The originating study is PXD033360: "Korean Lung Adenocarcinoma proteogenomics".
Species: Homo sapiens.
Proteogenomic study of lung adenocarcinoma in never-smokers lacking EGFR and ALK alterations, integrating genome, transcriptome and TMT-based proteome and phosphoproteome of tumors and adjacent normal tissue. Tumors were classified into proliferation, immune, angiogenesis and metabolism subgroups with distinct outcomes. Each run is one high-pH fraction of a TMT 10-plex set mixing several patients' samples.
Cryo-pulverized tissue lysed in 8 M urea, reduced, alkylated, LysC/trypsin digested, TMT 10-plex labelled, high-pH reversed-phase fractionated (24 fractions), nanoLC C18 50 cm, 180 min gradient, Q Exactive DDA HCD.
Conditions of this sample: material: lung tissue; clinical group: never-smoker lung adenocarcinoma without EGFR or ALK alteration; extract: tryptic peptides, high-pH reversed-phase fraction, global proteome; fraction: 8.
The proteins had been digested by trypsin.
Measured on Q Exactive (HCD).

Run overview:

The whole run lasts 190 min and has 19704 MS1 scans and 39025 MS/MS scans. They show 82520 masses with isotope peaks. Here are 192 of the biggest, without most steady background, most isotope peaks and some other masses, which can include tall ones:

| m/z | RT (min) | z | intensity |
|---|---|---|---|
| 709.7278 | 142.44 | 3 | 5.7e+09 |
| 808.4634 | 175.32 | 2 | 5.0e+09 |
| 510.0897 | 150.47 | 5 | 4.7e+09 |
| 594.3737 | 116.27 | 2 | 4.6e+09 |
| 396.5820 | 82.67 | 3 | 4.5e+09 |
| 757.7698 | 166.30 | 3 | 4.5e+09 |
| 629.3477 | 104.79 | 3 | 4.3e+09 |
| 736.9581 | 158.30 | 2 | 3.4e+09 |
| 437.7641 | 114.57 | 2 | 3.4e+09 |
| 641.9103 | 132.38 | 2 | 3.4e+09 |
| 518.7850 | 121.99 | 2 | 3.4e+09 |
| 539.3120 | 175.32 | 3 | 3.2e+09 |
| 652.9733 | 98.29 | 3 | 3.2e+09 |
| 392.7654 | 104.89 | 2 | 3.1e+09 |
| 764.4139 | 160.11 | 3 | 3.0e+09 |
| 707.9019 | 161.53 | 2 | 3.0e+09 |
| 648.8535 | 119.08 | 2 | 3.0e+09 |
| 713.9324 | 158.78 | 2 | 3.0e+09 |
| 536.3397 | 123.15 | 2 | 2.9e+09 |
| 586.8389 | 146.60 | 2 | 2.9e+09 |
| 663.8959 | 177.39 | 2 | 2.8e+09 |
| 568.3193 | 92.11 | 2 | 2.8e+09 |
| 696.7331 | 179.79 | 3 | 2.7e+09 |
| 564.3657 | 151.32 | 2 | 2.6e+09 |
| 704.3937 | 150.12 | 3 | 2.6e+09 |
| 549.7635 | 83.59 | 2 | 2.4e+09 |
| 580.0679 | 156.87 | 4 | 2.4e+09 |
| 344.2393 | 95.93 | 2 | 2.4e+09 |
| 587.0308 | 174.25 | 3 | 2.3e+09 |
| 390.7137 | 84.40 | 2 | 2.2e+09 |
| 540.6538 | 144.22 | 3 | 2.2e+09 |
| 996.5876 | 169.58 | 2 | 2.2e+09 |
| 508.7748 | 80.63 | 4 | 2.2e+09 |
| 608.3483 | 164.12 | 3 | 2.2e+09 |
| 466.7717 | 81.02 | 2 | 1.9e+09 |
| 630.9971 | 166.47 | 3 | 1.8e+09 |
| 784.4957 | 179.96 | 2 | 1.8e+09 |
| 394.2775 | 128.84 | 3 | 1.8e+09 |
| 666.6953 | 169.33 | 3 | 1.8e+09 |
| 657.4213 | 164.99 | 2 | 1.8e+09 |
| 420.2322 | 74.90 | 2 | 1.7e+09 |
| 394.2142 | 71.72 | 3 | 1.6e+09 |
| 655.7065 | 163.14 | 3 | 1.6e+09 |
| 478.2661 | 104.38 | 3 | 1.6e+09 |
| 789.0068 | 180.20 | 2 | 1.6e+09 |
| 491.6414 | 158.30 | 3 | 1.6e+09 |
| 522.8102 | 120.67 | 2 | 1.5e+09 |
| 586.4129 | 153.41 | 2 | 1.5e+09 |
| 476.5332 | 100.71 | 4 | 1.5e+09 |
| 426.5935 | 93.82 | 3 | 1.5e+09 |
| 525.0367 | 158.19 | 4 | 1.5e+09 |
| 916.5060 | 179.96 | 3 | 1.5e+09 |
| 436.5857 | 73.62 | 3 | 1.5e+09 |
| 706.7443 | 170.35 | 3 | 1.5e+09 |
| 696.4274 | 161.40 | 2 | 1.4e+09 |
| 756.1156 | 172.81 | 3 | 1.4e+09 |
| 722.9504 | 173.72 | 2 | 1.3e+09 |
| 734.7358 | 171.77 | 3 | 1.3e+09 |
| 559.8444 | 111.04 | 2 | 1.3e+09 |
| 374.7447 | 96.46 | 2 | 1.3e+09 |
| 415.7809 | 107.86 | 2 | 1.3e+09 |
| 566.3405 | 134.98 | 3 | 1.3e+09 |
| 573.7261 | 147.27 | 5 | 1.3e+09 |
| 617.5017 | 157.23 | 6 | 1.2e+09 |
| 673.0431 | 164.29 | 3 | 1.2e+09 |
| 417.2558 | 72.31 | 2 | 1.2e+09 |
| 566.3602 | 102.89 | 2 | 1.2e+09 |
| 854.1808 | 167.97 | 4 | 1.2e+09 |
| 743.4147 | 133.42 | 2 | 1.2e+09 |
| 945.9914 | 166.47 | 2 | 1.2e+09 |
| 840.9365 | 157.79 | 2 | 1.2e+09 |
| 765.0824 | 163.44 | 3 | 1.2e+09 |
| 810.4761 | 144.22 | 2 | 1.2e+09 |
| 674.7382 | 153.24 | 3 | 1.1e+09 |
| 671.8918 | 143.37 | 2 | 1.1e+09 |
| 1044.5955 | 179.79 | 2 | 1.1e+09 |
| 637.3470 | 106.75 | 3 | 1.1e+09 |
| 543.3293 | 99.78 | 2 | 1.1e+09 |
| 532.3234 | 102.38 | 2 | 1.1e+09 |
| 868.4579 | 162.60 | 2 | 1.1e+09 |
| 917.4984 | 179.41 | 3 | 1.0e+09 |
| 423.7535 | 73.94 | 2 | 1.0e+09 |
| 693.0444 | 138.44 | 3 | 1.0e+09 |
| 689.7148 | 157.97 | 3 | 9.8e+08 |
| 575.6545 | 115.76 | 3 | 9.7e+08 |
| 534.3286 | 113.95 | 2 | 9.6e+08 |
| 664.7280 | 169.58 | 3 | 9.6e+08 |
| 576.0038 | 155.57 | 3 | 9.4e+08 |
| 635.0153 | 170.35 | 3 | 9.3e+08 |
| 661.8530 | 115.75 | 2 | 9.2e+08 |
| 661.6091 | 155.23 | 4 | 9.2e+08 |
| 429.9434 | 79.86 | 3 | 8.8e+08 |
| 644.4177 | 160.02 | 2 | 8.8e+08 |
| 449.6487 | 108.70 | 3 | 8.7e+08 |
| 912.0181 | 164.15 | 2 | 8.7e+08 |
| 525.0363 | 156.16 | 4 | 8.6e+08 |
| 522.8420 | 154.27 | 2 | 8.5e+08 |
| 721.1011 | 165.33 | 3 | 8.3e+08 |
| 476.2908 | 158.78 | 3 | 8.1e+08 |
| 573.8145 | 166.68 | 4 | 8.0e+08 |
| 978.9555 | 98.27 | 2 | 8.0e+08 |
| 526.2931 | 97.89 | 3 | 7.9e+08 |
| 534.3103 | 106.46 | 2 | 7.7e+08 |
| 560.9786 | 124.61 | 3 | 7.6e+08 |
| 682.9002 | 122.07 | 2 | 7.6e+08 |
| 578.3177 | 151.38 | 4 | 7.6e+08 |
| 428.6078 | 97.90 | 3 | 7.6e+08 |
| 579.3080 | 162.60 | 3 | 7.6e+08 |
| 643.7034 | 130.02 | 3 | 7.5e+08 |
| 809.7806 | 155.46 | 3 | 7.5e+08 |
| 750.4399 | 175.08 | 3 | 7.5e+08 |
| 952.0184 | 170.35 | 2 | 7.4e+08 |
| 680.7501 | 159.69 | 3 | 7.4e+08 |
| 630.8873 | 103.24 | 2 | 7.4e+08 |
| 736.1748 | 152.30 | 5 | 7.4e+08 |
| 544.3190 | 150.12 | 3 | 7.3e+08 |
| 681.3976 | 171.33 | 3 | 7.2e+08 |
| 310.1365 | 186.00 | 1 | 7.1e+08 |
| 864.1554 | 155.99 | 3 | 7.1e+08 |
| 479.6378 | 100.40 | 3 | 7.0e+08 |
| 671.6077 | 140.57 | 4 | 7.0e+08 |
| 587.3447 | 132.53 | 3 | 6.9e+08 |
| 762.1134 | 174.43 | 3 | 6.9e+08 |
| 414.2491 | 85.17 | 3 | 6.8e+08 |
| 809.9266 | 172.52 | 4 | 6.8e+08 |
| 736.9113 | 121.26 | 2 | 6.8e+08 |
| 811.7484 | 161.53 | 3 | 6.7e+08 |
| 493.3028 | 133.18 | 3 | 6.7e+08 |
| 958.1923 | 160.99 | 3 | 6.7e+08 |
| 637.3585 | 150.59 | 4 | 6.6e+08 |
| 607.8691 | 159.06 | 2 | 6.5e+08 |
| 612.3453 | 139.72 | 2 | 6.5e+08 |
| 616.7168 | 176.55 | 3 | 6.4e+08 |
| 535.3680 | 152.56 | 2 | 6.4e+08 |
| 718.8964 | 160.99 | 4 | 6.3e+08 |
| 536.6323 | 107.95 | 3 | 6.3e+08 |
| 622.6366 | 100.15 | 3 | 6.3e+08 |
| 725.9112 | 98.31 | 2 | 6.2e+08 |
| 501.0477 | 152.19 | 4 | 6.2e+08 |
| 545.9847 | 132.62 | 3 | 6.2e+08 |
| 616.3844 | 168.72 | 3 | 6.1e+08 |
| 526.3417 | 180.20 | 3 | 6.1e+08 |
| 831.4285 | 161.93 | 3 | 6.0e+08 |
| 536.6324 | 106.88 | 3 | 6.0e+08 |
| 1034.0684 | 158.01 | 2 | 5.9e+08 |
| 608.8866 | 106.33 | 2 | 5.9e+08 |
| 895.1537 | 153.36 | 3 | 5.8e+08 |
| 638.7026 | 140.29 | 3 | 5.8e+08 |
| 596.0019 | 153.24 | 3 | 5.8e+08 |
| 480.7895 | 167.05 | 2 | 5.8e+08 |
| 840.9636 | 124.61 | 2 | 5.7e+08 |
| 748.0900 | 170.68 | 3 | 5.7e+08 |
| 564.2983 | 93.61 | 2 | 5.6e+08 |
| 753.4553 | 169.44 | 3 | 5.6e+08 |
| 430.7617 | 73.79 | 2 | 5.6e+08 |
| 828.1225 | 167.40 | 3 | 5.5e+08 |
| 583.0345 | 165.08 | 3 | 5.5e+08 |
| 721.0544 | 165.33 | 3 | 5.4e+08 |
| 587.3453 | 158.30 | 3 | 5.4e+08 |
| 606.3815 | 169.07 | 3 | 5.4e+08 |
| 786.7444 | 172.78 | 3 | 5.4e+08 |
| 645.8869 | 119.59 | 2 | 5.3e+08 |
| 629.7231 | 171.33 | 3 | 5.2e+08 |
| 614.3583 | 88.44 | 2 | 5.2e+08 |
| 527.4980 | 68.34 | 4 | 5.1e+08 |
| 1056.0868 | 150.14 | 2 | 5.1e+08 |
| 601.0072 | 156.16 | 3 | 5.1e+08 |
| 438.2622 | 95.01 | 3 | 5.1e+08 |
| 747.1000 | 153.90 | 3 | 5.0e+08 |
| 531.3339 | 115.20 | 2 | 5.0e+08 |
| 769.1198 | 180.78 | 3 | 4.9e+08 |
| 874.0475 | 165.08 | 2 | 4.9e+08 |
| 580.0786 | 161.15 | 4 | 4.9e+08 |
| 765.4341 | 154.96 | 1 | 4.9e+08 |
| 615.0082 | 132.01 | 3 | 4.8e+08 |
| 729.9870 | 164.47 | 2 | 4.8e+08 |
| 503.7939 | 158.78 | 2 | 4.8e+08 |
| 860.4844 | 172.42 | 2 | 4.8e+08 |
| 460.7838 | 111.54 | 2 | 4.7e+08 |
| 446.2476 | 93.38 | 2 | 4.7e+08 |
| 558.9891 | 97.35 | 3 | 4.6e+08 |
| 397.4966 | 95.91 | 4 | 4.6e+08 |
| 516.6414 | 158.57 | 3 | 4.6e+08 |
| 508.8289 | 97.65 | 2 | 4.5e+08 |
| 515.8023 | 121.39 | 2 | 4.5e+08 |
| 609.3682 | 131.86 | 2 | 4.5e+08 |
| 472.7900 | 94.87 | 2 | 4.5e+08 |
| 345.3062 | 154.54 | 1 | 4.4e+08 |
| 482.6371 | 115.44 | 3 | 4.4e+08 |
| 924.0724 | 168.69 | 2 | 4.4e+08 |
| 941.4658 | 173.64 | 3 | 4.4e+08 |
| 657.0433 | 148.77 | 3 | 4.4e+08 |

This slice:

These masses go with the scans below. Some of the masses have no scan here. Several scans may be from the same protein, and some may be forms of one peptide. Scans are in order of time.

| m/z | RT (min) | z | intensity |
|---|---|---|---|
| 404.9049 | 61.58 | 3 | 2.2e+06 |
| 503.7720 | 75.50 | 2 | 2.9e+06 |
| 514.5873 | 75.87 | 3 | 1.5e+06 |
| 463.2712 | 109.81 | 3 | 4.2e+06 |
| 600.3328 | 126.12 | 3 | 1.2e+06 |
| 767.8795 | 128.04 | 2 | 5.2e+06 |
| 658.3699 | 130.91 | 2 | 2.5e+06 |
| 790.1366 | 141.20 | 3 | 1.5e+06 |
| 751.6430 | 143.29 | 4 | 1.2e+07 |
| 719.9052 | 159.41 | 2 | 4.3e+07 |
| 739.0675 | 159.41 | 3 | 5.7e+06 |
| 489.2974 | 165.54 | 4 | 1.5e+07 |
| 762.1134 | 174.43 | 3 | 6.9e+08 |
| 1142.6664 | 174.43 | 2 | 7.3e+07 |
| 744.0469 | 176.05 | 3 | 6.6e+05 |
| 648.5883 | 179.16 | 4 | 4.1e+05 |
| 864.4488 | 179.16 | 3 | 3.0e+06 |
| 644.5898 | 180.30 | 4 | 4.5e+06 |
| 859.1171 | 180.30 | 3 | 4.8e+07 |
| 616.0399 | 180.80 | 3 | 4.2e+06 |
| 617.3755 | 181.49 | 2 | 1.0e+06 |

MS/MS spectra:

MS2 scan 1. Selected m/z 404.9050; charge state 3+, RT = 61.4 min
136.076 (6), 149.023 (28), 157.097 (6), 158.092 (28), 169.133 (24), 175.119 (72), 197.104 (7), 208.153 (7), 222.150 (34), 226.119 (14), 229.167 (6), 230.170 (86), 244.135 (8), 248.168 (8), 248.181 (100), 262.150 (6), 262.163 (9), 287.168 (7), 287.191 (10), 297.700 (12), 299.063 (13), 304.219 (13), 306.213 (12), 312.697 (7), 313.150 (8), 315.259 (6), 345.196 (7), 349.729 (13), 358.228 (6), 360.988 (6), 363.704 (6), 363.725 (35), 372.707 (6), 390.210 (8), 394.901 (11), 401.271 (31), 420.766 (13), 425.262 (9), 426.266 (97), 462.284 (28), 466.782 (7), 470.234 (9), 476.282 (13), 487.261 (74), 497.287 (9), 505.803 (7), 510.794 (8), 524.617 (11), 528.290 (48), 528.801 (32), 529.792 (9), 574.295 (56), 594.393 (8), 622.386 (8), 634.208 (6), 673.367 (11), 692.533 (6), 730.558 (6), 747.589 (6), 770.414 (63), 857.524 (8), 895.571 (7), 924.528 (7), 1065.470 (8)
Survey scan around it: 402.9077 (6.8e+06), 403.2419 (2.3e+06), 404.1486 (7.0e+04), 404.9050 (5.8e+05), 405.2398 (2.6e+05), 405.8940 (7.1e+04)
Proposed peptide: (tmt)-GRPVSPQSR
How sure: high, 99%
From: Protein TANC1 (TANC1, Q9C0D5)
Explained peaks: y1 = 175.119; y2 = 262.150; y3 = 390.210; y4 = 487.261; y4++ = 244.135; y5 = 574.295; y6 = 673.367; y7 = 770.414; b1 = 287.191; b2++ = 222.150; b5++ = 363.725; b7++ = 476.282; y1-NH3 = 158.092; y4-NH3 = 470.234; b2-NH3 = 426.266; b3-NH3++ = 262.163; b4-NH3 = 622.386; b8-H2O++ = 510.794; int. PQ = 226.119; int. SPQ = 313.150; whole tag = 230.170

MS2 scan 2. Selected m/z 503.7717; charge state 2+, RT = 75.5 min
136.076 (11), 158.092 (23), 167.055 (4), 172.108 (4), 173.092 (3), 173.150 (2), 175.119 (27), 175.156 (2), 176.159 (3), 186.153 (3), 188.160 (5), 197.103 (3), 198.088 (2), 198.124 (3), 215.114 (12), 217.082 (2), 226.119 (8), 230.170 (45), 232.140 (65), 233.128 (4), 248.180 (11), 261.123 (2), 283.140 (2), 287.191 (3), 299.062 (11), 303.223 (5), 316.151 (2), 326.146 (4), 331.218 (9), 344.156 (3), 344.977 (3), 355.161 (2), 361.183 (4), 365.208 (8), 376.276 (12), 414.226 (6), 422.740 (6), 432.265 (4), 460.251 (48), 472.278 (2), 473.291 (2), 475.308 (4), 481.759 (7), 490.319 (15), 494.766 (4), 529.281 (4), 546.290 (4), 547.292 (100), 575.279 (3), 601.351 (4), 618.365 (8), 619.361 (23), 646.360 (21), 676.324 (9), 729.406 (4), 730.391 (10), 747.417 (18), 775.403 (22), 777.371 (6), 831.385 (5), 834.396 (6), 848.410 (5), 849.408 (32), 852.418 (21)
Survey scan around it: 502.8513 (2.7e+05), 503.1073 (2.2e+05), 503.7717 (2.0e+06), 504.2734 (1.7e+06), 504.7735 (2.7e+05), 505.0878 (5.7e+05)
Proposed peptide: (tmt)-TTDVEGR
How sure: high, 99%
From: General vesicular transport factor p115 (USO1, O60763)
Explained peaks: y1 = 175.119; y2 = 232.140; y3 = 361.183; y4 = 460.251; y5 = 575.279; y6 = 676.324; b1 = 331.218; b2 = 432.265; b3 = 547.292; b4 = 646.360; b5 = 775.403; y1-NH3 = 158.092; y2-NH3 = 215.114; y3-NH3 = 344.156; b3-H2O = 529.281; a1 = 303.223; a4 = 618.365; precursor-H2O++ = 494.766; int. TD = 217.082; int. TDV = 316.151; whole tag = 230.170

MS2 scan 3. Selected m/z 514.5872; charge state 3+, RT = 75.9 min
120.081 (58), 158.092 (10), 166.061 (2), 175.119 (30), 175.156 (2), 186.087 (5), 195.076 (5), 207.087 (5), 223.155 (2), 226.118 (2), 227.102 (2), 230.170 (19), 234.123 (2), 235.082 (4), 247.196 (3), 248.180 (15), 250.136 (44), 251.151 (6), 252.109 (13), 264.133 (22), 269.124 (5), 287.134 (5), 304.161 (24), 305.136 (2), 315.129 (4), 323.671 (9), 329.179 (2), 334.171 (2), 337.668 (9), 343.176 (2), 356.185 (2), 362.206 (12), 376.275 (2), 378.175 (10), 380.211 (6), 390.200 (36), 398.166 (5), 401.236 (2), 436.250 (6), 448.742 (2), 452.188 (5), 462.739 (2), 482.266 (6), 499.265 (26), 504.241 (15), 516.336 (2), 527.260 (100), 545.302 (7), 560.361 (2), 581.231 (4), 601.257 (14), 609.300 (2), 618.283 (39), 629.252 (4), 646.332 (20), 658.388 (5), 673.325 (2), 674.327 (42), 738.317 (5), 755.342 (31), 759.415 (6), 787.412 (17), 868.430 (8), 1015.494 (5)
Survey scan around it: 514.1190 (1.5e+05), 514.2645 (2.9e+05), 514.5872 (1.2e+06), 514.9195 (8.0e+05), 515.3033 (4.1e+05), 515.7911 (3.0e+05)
Proposed peptide: (tmt)-C(cam)HFIHNAEER
How sure: high, 99%
From: mRNA decay activator protein ZFP36L1 (ZFP36L1, Q07352)
Explained peaks: y1 = 175.119; y2 = 304.161; y4 = 504.241; y5 = 618.283; y6 = 755.342; y6++ = 378.175; y7 = 868.430; y8 = 1015.494; b1 = 390.200; b2 = 527.260; b2++ = 264.133; b3 = 674.327; b3++ = 337.668; b4 = 787.412; b5++ = 462.739; y1-NH3 = 158.092; y2-NH3 = 287.134; y5-NH3 = 601.257; y6-NH3 = 738.317; a1 = 362.206; a2 = 499.265; a3 = 646.332; a4 = 759.415; int. NA = 186.087; int. IH-CO = 223.155; int. IH = 251.151; int. HN = 252.109; int. NAE = 315.129; int. HNAE = 452.188; immonium F = 120.081; whole tag = 230.170

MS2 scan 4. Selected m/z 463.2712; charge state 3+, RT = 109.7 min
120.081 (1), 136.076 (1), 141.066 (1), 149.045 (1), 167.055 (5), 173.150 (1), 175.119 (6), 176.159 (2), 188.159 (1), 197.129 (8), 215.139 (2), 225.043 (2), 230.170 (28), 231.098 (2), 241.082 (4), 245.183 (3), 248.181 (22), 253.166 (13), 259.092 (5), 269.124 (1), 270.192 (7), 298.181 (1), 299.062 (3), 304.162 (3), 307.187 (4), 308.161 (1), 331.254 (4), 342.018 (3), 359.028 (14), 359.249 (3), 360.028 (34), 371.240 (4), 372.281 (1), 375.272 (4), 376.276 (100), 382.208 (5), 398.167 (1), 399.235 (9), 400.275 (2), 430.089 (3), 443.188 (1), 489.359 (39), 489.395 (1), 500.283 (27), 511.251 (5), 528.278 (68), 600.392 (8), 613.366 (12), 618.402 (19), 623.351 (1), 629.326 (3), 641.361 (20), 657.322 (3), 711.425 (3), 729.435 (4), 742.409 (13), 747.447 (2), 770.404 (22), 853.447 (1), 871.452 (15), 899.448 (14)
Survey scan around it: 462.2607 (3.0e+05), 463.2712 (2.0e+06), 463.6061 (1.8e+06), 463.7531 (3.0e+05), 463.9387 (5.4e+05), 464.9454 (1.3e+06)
Proposed peptide: LREEIEELK(tmt)
How sure: high, 99%
From: General vesicular transport factor p115 (USO1, O60763)
Explained peaks: y1 = 376.276; y2 = 489.359; y2++ = 245.183; y3 = 618.402; y4 = 747.447; b2 = 270.192; b3 = 399.235; b4 = 528.278; b5 = 641.361; b6 = 770.404; b7 = 899.448; y1-NH3 = 359.249; y3-H2O = 600.392; y4-H2O = 729.435; b2-NH3 = 253.166; b3-NH3 = 382.208; b4-NH3 = 511.251; b5-H2O = 623.351; a3 = 371.240; a4 = 500.283; a5 = 613.366; a6 = 742.409; a7 = 871.452; int. EE-CO = 231.098; int. EE-H2O = 241.082; int. EE = 259.092; whole tag = 230.170

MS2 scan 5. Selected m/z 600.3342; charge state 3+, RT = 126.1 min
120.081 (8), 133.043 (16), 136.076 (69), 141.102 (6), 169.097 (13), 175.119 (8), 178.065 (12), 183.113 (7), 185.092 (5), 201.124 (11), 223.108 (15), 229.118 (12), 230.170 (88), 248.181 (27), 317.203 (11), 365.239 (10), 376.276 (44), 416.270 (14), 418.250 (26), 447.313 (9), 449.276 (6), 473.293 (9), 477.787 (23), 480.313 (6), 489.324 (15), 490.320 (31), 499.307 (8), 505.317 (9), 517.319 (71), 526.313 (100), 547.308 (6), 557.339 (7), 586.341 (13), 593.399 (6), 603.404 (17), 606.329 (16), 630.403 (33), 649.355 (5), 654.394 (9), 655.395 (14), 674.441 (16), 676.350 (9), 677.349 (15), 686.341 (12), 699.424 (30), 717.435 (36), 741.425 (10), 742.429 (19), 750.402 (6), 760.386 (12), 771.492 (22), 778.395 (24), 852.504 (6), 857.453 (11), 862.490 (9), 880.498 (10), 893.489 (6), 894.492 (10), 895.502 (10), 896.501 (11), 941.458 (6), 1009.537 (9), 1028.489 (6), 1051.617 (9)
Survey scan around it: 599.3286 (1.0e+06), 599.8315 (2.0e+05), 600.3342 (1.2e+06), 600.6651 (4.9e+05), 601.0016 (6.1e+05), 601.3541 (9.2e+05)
Proposed peptide: (tmt)-SVTC(cam)TYSPALNK(tmt)
How sure: fairly high, 90%
From: Cellular tumor antigen p53 (TP53, P04637)
Explained peaks: y1 = 376.276; y2 = 490.320; y3 = 603.404; y4 = 674.441; y5 = 771.492; b1 = 317.203; b2 = 416.270; b3 = 517.319; b4 = 677.349; b5 = 778.395; b6 = 941.458; b7 = 1028.489; y2-NH3 = 473.293; b3-H2O = 499.307; b5-H2O = 760.386; a3 = 489.324; a4 = 649.355; a5 = 750.402; immonium C(cam) = 133.043; immonium Y = 136.076; whole tag = 230.170

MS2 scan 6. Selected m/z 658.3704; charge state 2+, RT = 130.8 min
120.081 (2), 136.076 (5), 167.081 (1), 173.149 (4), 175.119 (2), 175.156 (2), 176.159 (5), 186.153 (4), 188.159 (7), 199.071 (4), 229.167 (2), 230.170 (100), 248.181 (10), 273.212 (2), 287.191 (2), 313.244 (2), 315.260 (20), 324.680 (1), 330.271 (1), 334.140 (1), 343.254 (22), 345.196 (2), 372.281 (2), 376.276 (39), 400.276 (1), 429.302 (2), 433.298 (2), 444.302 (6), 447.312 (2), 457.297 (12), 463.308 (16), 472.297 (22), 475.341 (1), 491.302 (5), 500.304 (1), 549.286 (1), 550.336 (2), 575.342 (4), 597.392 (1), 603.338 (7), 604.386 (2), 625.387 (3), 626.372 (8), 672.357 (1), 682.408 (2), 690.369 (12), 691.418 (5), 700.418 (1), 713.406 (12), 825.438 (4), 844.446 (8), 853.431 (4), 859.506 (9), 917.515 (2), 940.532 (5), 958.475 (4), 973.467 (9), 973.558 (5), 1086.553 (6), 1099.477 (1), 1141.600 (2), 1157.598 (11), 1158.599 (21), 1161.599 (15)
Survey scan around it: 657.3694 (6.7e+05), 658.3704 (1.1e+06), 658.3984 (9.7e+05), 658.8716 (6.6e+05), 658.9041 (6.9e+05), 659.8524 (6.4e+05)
Proposed peptide: (tmt)-LEMSYSK(tmt)
How sure: high, 99%
From: UDP-N-acetylglucosamine--dolichyl-phosphate N-acetylglucosaminephosphotransferase (DPAGT1, Q9H3H5)
Explained peaks: y1 = 376.276; y2 = 463.308; y3 = 626.372; y4 = 713.406; y5 = 844.446; b1 = 343.254; b2 = 472.297; b3 = 603.338; b4 = 690.369; b5 = 853.431; b4-H2O = 672.357; a1 = 315.260; a2 = 444.302; a3 = 575.342; a5 = 825.438; immonium Y = 136.076; whole tag = 230.170
Likely co-fragmented peptide: (tmt)-INPASLDK(tmt), 2+, precursor 658.40. Ions: b2 = 457.297; y2 = 491.302; y3 = 604.386; b4 = 625.387; y4 = 691.418; y6 = 859.506; b7 = 940.532; y7 = 973.558

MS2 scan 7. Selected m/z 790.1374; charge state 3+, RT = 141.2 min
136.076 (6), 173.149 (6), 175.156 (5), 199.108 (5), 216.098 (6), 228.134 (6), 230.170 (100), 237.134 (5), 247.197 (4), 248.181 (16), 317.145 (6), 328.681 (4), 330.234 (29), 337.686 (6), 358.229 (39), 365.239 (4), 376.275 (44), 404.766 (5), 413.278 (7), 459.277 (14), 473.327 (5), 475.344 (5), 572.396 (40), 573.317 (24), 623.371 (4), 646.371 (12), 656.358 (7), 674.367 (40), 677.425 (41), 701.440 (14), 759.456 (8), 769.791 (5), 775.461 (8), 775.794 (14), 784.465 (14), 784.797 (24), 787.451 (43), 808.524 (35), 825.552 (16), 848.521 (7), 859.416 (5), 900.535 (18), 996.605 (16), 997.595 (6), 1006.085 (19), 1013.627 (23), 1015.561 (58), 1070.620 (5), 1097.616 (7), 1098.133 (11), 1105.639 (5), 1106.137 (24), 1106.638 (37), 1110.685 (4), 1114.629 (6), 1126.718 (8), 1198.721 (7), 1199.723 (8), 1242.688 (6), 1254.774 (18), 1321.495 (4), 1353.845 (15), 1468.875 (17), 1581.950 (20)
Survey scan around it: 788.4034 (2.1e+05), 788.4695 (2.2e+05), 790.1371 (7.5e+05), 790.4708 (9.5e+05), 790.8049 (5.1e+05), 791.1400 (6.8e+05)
Proposed peptide: (tmt)-QTNTIIDVQISTPRPVK(tmt)
How sure: high, 99%
From: Vascular endothelial growth factor receptor 1 (FLT1, P17948)
Explained peaks: y1 = 376.275; y2 = 475.344; y3 = 572.396; y5 = 825.552; y5++ = 413.278; y7 = 1013.627; y8 = 1126.718; y9 = 1254.774; y10 = 1353.845; y10++ = 677.425; y11 = 1468.875; y12 = 1581.950; y16++ = 1006.085; b1 = 358.229; b2 = 459.277; b3 = 573.317; b4 = 674.367; b5 = 787.451; b6 = 900.535; b7 = 1015.561; b8 = 1114.629; b9 = 1242.688; y5-NH3 = 808.524; y5-NH3++ = 404.766; y7-NH3 = 996.605; b4-H2O = 656.358; a1 = 330.234; a4 = 646.371; a5 = 759.456; precursor-NH3+++ = 784.465; int. TP = 199.108; int. TN = 216.098; int. VQ = 228.134; int. TNT = 317.145; whole tag = 230.170; precursor-NH3+++ iso1 = 784.797

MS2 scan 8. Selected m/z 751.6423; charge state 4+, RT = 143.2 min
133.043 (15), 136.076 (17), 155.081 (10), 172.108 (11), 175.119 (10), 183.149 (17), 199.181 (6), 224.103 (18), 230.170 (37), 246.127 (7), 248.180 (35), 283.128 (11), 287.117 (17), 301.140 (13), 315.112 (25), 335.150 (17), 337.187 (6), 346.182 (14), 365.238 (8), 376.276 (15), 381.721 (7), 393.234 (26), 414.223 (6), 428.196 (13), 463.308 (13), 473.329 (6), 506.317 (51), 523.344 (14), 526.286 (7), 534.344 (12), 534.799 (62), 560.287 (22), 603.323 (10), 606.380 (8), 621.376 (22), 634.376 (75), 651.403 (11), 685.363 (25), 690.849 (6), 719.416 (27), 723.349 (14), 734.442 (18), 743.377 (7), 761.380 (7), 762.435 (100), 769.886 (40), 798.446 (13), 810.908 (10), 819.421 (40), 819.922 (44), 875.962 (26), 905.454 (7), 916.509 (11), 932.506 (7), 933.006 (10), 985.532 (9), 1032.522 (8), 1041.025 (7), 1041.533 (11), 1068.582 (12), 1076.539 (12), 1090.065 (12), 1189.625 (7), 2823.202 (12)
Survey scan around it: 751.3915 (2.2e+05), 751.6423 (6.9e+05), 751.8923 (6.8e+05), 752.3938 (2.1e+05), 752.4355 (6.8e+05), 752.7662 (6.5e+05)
Proposed peptide: (tmt)-YLQQPGC(cam)LLVGTNM(ox)DNRLPLENGR
How sure: high, 99%
From: Glycerol-3-phosphate phosphatase (PGP, A6NDG6)
Explained peaks: y1 = 175.119; y3 = 346.182; y6 = 685.363; y7 = 798.446; y9 = 1068.582; y9++ = 534.799; b1 = 393.234; b2 = 506.317; b3 = 634.376; b4 = 762.435; b6 = 916.509; b7 = 1076.539; b8 = 1189.625; y9-NH3++ = 526.286; a1 = 365.238; a3 = 606.380; a4 = 734.442; int. PGC(cam) = 315.112; int. PGC(cam)L = 428.196; immonium C(cam) = 133.043; immonium Y = 136.076; whole tag = 230.170

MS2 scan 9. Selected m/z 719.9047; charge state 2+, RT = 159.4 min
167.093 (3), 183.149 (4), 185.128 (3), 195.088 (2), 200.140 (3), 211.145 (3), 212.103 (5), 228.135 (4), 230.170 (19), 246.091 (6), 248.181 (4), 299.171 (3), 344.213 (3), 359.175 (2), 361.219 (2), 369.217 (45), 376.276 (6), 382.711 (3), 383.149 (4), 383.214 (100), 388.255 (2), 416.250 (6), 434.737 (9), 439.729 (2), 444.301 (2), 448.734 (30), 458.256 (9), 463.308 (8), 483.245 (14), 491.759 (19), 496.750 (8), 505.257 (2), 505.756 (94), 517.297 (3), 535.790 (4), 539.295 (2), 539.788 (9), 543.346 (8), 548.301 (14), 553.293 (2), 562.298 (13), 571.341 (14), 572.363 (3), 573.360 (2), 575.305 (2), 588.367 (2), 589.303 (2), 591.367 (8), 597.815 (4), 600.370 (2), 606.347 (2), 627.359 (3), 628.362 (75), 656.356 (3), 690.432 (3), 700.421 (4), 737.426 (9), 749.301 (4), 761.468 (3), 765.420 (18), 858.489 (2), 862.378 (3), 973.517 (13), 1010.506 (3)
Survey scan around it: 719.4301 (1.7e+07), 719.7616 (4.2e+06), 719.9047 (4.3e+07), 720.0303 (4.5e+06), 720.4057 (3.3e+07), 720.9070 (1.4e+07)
Proposed peptide: (tmt)-NGGLGHMNIALL
How sure: high, 99%
From: Thioredoxin-dependent peroxide reductase, mitochondrial (PRDX3, P30048)
Explained peaks: y5 = 543.346; y8++ = 434.737; y11++ = 548.301; b1 = 344.213; b3 = 458.256; b4 = 571.341; b5 = 628.362; b6 = 765.420; b6++ = 383.214; b7++ = 448.734; b8 = 1010.506; b8++ = 505.756; b9++ = 562.298; b10++ = 597.815; y11-NH3++ = 539.788; b7-H2O++ = 439.729; b8-H2O++ = 496.750; b9-H2O++ = 553.293; b10-NH3++ = 589.303; a5 = 600.370; a6 = 737.426; int. GH-CO = 167.093; int. IA = 185.128; int. GH = 195.088; int. NI-CO = 200.140; int. NI = 228.135; int. MN = 246.091; int. NIA = 299.171; int. MNI = 359.175; int. HMN = 383.149; whole tag = 230.170

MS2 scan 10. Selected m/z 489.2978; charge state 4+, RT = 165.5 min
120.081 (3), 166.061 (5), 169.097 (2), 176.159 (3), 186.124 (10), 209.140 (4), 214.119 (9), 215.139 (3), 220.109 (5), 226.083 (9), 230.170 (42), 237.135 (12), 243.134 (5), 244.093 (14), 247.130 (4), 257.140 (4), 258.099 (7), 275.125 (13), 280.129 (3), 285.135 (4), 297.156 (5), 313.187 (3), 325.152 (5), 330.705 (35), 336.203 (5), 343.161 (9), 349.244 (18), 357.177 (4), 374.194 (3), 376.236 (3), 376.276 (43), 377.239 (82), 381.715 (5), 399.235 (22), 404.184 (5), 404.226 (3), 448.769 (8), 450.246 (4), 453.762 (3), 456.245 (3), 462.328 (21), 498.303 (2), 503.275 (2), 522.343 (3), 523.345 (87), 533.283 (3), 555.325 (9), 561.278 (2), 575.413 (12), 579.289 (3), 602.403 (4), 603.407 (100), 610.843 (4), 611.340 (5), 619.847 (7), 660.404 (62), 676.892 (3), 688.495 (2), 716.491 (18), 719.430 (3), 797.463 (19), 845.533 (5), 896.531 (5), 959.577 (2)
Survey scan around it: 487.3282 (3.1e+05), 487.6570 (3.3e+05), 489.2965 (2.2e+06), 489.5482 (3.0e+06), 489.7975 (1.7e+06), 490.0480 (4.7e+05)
Proposed peptide: (tmt)-FLLLENVVHHFK(tmt)
How sure: high, 99%
From: Inositol hexakisphosphate kinase 1 (IP6K1, Q92551)
Explained peaks: y1 = 376.276; y2 = 523.345; y3 = 660.404; y3++ = 330.705; y4 = 797.463; y4++ = 399.235; y5 = 896.531; y5++ = 448.769; y6++ = 498.303; y7++ = 555.325; y8++ = 619.847; b1 = 377.239; b3 = 603.407; b4 = 716.491; b5 = 845.533; b6 = 959.577; y8-H2O++ = 610.843; a1 = 349.244; a2 = 462.328; a3 = 575.413; a4 = 688.495; int. NV-CO = 186.124; int. VH-CO = 209.140; int. NV = 214.119; int. LE-CO = 215.139; int. EN-H2O = 226.083; int. VH = 237.135; int. LE = 243.134; int. EN = 244.093; int. HH-CO = 247.130; int. HF-CO = 257.140; int. HH = 275.125; int. HF = 285.135; int. NVV = 313.187; int. ENV-H2O = 325.152; int. VVH = 336.203; int. ENV = 343.161; int. LEN = 357.177; int. VHH = 374.194; int. NVVH = 450.246; int. LENV = 456.245; immonium F = 120.081; whole tag = 230.170; y8-H2O++ iso1 = 611.340

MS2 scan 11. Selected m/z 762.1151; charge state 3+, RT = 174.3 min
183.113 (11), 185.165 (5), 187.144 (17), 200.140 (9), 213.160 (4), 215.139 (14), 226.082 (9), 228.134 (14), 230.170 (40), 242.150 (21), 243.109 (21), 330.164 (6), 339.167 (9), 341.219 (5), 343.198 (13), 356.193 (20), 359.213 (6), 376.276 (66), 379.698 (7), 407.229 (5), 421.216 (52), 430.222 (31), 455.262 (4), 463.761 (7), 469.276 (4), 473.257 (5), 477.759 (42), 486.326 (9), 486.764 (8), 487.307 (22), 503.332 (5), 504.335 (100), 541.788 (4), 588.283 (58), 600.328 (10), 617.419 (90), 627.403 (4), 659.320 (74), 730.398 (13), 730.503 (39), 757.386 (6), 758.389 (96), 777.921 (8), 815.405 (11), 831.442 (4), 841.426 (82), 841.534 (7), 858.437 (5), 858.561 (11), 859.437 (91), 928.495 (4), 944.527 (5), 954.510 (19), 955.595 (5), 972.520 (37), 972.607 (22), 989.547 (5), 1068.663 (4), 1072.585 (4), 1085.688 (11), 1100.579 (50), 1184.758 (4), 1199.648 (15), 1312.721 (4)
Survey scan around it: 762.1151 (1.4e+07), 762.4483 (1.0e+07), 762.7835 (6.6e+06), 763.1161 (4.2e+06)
Proposed peptide: (tmt)-ENDAVTIQVLNQLIQK(tmt)
How sure: high, 99%
From: Vacuolar protein sorting-associated protein 35 (VPS35, Q96QK1)
Explained peaks: y1 = 376.276; y2 = 504.335; y3 = 617.419; y4 = 730.503; y5 = 858.561; y6 = 972.607; y7 = 1085.688; y8 = 1184.758; b1 = 359.213; b2 = 473.257; b3 = 588.283; b4 = 659.320; b5 = 758.389; b6 = 859.437; b7 = 972.520; b8 = 1100.579; b9 = 1199.648; b10 = 1312.721; y2-H2O = 486.326; y2-NH3 = 487.307; y5-NH3 = 841.534; y7-NH3 = 1068.663; b6-H2O = 841.426; b7-H2O = 954.510; a5 = 730.398; a6 = 831.442; a7 = 944.527; a8 = 1072.585; int. VL-CO = 185.165; int. TI-CO = 187.144; int. QV-CO = 200.140; int. VL = 213.160; int. TI = 215.139; int. QV = 228.134; int. IQ = 242.150; int. NQ = 243.109; int. IQV = 341.219; int. TIQ = 343.198; int. LNQ = 356.193; int. QVLN = 455.262; int. LNQL = 469.276; whole tag = 230.170

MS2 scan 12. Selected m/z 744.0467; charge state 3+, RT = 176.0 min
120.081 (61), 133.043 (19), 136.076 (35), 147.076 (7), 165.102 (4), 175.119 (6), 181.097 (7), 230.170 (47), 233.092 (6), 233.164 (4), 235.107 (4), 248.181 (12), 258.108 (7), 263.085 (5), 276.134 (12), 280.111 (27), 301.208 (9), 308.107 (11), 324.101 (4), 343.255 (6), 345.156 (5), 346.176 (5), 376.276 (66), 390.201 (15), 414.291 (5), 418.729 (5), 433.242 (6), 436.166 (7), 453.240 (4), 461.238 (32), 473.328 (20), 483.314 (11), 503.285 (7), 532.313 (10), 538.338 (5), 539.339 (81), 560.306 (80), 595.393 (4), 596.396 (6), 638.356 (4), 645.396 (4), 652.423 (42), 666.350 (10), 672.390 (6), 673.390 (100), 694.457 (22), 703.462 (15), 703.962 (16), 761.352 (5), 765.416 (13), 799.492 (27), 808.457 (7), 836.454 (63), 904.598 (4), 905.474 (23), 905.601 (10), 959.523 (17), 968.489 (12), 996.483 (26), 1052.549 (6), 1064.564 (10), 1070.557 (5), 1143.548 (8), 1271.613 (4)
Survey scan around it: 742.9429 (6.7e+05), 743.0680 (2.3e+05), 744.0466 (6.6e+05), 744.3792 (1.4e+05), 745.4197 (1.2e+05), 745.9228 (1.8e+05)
Proposed peptide: (tmt)-C(cam)AVLYC(cam)FQC(cam)FLYK(tmt)
How sure: high, 99%
From: General vesicular transport factor p115 (USO1, O60763)
Explained peaks: y1 = 376.276; y2 = 539.339; y3 = 652.423; y4 = 799.492; y5 = 959.523; b1 = 390.201; b2 = 461.238; b3 = 560.306; b4 = 673.390; b5 = 836.454; b6 = 996.483; b7 = 1143.548; b8 = 1271.613; y6-NH3 = 1070.557; a2 = 433.242; a3 = 532.313; a4 = 645.396; a5 = 808.457; a6 = 968.489; int. FQ = 276.134; int. C(cam)F-CO = 280.111; int. C(cam)F = 308.107; int. YC(cam) = 324.101; int. C(cam)FQ = 436.166; immonium F = 120.081; immonium C(cam) = 133.043; immonium Y = 136.076; whole tag = 230.170

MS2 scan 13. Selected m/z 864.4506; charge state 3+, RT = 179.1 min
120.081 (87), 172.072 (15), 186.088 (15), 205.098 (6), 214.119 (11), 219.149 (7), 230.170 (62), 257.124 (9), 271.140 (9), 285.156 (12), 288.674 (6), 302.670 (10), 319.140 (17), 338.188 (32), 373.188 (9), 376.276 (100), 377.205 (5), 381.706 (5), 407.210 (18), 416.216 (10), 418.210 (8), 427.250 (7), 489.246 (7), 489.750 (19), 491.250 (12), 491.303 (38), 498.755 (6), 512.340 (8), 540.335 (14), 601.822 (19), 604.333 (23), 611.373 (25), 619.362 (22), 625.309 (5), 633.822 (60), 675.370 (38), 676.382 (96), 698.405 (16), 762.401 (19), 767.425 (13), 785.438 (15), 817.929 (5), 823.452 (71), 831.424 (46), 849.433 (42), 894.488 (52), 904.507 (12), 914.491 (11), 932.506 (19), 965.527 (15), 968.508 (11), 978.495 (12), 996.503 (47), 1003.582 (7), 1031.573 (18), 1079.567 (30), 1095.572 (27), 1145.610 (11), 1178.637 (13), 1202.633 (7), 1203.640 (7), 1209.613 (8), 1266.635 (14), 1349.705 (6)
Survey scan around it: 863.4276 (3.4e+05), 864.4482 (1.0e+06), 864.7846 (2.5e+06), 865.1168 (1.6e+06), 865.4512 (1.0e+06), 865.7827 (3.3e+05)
Proposed peptide: (tmt)-M(ox)NLASSFVNGFVNAAFGQDK(tmt)
How sure: high, 99%
From: 26S proteasome non-ATPase regulatory subunit 2 (PSMD2, Q13200)
Explained peaks: y1 = 376.276; y2 = 491.303; y3 = 619.362; y4 = 676.382; y5 = 823.452; y6 = 894.488; y7 = 965.527; y8 = 1079.567; y9 = 1178.637; b1 = 377.205; b2 = 491.250; b3 = 604.333; b4 = 675.370; b5 = 762.401; b6 = 849.433; b7 = 996.503; b8 = 1095.572; b9 = 1209.613; b10 = 1266.635; b2-CH4SO = 427.250; b3-CH4SO = 540.335; b4-CH4SO = 611.373; b5-CH4SO = 698.405; b6-CH4SO = 785.438; b6-H2O = 831.424; b7-CH4SO = 932.506; b7-H2O = 978.495; b8-CH4SO = 1031.573; b9-CH4SO = 1145.610; b10-CH4SO = 1202.633; b11-CH4SO = 1349.705; a7 = 968.508; int. NG = 172.072; int. NA = 186.088; int. GF = 205.098; int. VN = 214.119; int. NAA = 257.124; int. VNG = 271.140; int. VNA = 285.156; int. NGF = 319.140; int. FVNG = 418.210; immonium F = 120.081; whole tag = 230.170; b10-CH4SO iso1 = 1203.640

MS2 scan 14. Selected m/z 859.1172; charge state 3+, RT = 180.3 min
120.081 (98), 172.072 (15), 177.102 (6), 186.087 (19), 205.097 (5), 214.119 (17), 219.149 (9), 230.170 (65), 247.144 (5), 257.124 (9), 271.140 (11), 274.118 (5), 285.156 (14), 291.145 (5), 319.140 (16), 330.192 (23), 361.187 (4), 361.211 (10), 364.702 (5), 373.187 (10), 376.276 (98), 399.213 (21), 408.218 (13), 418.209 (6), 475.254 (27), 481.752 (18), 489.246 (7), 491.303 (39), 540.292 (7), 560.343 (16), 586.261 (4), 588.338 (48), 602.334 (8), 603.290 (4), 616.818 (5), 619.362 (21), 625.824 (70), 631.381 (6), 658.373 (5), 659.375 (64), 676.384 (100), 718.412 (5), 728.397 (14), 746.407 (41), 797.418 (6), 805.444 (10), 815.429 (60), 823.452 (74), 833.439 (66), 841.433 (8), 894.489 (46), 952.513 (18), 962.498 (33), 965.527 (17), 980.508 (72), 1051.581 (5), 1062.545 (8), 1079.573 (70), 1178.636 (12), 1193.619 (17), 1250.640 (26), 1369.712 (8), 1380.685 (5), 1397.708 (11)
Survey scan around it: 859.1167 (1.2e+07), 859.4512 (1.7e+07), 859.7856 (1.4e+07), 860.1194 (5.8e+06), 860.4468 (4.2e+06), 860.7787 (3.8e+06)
Relative to scan 13, this peptide measures about 16.00 Da lighter. Recurring here: that scan's y1, y2, y3, y4, y5, y6, y7 and y9. Shifted by that mass: that scan's b1 to 361.211, b2 to 475.254, b3 to 588.338, b4 to 659.375, b5 to 746.407.
Proposed peptide: (tmt)-MNLASSFVNGFVNAAFGQDK(tmt)
How sure: high, 99%
From: 26S proteasome non-ATPase regulatory subunit 2 (PSMD2, Q13200)
Explained peaks: y1 = 376.276; y2 = 491.303; y3 = 619.362; y4 = 676.384; y5 = 823.452; y6 = 894.489; y7 = 965.527; y8++ = 540.292; y9 = 1178.636; b1 = 361.211; b2 = 475.254; b3 = 588.338; b4 = 659.375; b5 = 746.407; b6 = 833.439; b7 = 980.508; b8 = 1079.573; b9 = 1193.619; b10 = 1250.640; b11 = 1397.708; y3-NH3 = 602.334; y4-H2O = 658.373; y5-H2O = 805.444; b5-H2O = 728.397; b6-H2O = 815.429; b7-H2O = 962.498; b8-NH3 = 1062.545; b11-NH3 = 1380.685; a3 = 560.343; a4 = 631.381; a5 = 718.412; a7 = 952.513; a8 = 1051.581; a11 = 1369.712; int. NG = 172.072; int. GF-CO = 177.102; int. NA = 186.087; int. GF = 205.097; int. VN = 214.119; int. FV-CO = 219.149; int. FV = 247.144; int. NAA = 257.124; int. VNG = 271.140; int. VNA = 285.156; int. NGF = 319.140; int. FVN = 361.187; int. FVNG = 418.209; immonium F = 120.081; whole tag = 230.170

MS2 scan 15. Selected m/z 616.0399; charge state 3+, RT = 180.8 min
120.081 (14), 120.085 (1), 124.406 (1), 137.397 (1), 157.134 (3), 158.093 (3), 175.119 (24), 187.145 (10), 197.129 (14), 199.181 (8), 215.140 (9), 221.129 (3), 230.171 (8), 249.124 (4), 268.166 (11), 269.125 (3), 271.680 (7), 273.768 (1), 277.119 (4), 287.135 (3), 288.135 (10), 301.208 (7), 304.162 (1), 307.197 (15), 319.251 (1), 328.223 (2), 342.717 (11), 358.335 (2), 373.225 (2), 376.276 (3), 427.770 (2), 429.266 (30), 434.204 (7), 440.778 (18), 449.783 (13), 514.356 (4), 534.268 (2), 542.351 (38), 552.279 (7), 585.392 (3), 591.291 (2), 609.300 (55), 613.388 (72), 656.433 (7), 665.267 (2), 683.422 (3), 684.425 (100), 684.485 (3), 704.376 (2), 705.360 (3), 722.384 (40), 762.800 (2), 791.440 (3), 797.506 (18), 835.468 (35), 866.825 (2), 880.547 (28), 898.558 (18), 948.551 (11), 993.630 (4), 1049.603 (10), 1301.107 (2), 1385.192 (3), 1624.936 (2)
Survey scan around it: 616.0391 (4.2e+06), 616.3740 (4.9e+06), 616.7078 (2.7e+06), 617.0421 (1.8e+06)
Proposed peptide: (tmt)-AQLAAITLIIGTFER
How sure: high, 99%
From: Vacuolar protein sorting-associated protein 35 (VPS35, Q96QK1)
Explained peaks: y1 = 175.119; y2 = 304.162; y4 = 552.279; y5 = 609.300; y6 = 722.384; y7 = 835.468; y8 = 948.551; y9 = 1049.603; b1 = 301.208; b2 = 429.266; b3 = 542.351; b4 = 613.388; b5 = 684.425; b6 = 797.506; b7 = 898.558; y1-NH3 = 158.093; y2-NH3 = 287.135; y3-NH3 = 434.204; y4-H2O = 534.268; y5-H2O = 591.291; y6-H2O = 704.376; y6-NH3 = 705.360; b7-H2O = 880.547; b8-H2O = 993.630; a3 = 514.356; a4 = 585.392; a5 = 656.433; int. IT-CO = 187.145; int. IT-H2O = 197.129; int. IT = 215.140; int. TF-CO = 221.129; int. TF = 249.124; int. FE = 277.119; int. ITL = 328.223; immonium F = 120.081; whole tag = 230.171

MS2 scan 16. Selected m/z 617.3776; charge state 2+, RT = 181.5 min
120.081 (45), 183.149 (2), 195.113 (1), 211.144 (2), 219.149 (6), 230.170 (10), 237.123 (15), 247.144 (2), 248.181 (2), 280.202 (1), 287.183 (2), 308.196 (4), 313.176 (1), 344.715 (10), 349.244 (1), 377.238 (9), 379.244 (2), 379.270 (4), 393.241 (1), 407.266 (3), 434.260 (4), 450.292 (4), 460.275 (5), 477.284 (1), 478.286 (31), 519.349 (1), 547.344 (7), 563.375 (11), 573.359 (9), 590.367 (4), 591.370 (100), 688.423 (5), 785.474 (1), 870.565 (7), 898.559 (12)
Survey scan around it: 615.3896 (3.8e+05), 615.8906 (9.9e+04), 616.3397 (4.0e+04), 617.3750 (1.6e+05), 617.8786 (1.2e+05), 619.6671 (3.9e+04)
Proposed peptide: (tmt)-FTLPPLVFA
How sure: high, 99%
From: Vacuolar protein sorting-associated protein 35 (VPS35, Q96QK1)
Explained peaks: y2 = 237.123; b1 = 377.238; b2 = 478.286; b3 = 591.370; b4 = 688.423; b5 = 785.474; b6 = 898.559; b2-H2O = 460.275; b3-H2O = 573.359; a1 = 349.244; a2 = 450.292; a3 = 563.375; a6 = 870.565; int. LP-CO = 183.149; int. PP = 195.113; int. LP = 211.144; int. VF-CO = 219.149; int. VF = 247.144; int. LPP = 308.196; int. PPLV = 407.266; immonium F = 120.081; whole tag = 230.170

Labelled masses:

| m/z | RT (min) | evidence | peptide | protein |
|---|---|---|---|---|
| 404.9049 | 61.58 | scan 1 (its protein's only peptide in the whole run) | (tmt)-GRPVSPQSR | TANC1 (rests on one peptide) |
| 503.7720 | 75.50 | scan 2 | (tmt)-TTDVEGR | USO1 |
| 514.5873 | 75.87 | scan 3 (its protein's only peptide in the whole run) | (tmt)-C(cam)HFIHNAEER | ZFP36L1 (rests on one peptide) |
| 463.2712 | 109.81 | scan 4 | LREEIEELK(tmt) | USO1 |
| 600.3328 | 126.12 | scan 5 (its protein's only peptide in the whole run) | (tmt)-SVTC(cam)TYSPALNK(tmt) | TP53 (rests on one peptide) |
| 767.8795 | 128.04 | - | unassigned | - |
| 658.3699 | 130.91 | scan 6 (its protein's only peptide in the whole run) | (tmt)-LEMSYSK(tmt) | DPAGT1 (rests on one peptide) |
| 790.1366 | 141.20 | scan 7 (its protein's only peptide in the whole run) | (tmt)-QTNTIIDVQISTPRPVK(tmt) | FLT1 (rests on one peptide) |
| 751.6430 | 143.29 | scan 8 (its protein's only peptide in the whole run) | (tmt)-YLQQPGC(cam)LLVGTNM(ox)DNRLPLENGR | PGP (rests on one peptide) |
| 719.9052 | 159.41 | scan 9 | (tmt)-NGGLGHMNIALL | PRDX3 |
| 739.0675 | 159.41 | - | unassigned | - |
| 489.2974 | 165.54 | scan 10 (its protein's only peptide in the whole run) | (tmt)-FLLLENVVHHFK(tmt) | IP6K1 (rests on one peptide) |
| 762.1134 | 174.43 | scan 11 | (tmt)-ENDAVTIQVLNQLIQK(tmt) | VPS35 |
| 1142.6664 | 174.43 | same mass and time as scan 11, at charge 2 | (tmt)-ENDAVTIQVLNQLIQK(tmt) | VPS35 |
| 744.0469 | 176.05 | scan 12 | (tmt)-C(cam)AVLYC(cam)FQC(cam)FLYK(tmt) | USO1 |
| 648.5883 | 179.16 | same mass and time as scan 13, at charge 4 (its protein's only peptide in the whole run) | (tmt)-M(ox)NLASSFVNGFVNAAFGQDK(tmt) | PSMD2 (rests on one peptide) |
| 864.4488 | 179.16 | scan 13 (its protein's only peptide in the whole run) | (tmt)-M(ox)NLASSFVNGFVNAAFGQDK(tmt) | PSMD2 (rests on one peptide) |
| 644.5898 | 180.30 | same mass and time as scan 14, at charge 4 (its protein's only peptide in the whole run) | (tmt)-MNLASSFVNGFVNAAFGQDK(tmt) | PSMD2 (rests on one peptide) |
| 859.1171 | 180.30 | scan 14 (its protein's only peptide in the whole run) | (tmt)-MNLASSFVNGFVNAAFGQDK(tmt) | PSMD2 (rests on one peptide) |
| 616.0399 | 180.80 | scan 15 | (tmt)-AQLAAITLIIGTFER | VPS35 |
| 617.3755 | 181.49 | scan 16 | (tmt)-FTLPPLVFA | VPS35 |

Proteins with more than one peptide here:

- Scans 2, 4 and 12: 3 peptides of General vesicular transport factor p115 (USO1, O60763). These scans cover residues 383-395, 735-743 and 843-849 of its 962 residues.
- Scans 11, 15 and 16: 3 peptides of Vacuolar protein sorting-associated protein 35 (VPS35, Q96QK1). These scans cover residues 527-535, 623-637 and 734-749 of its 796 residues.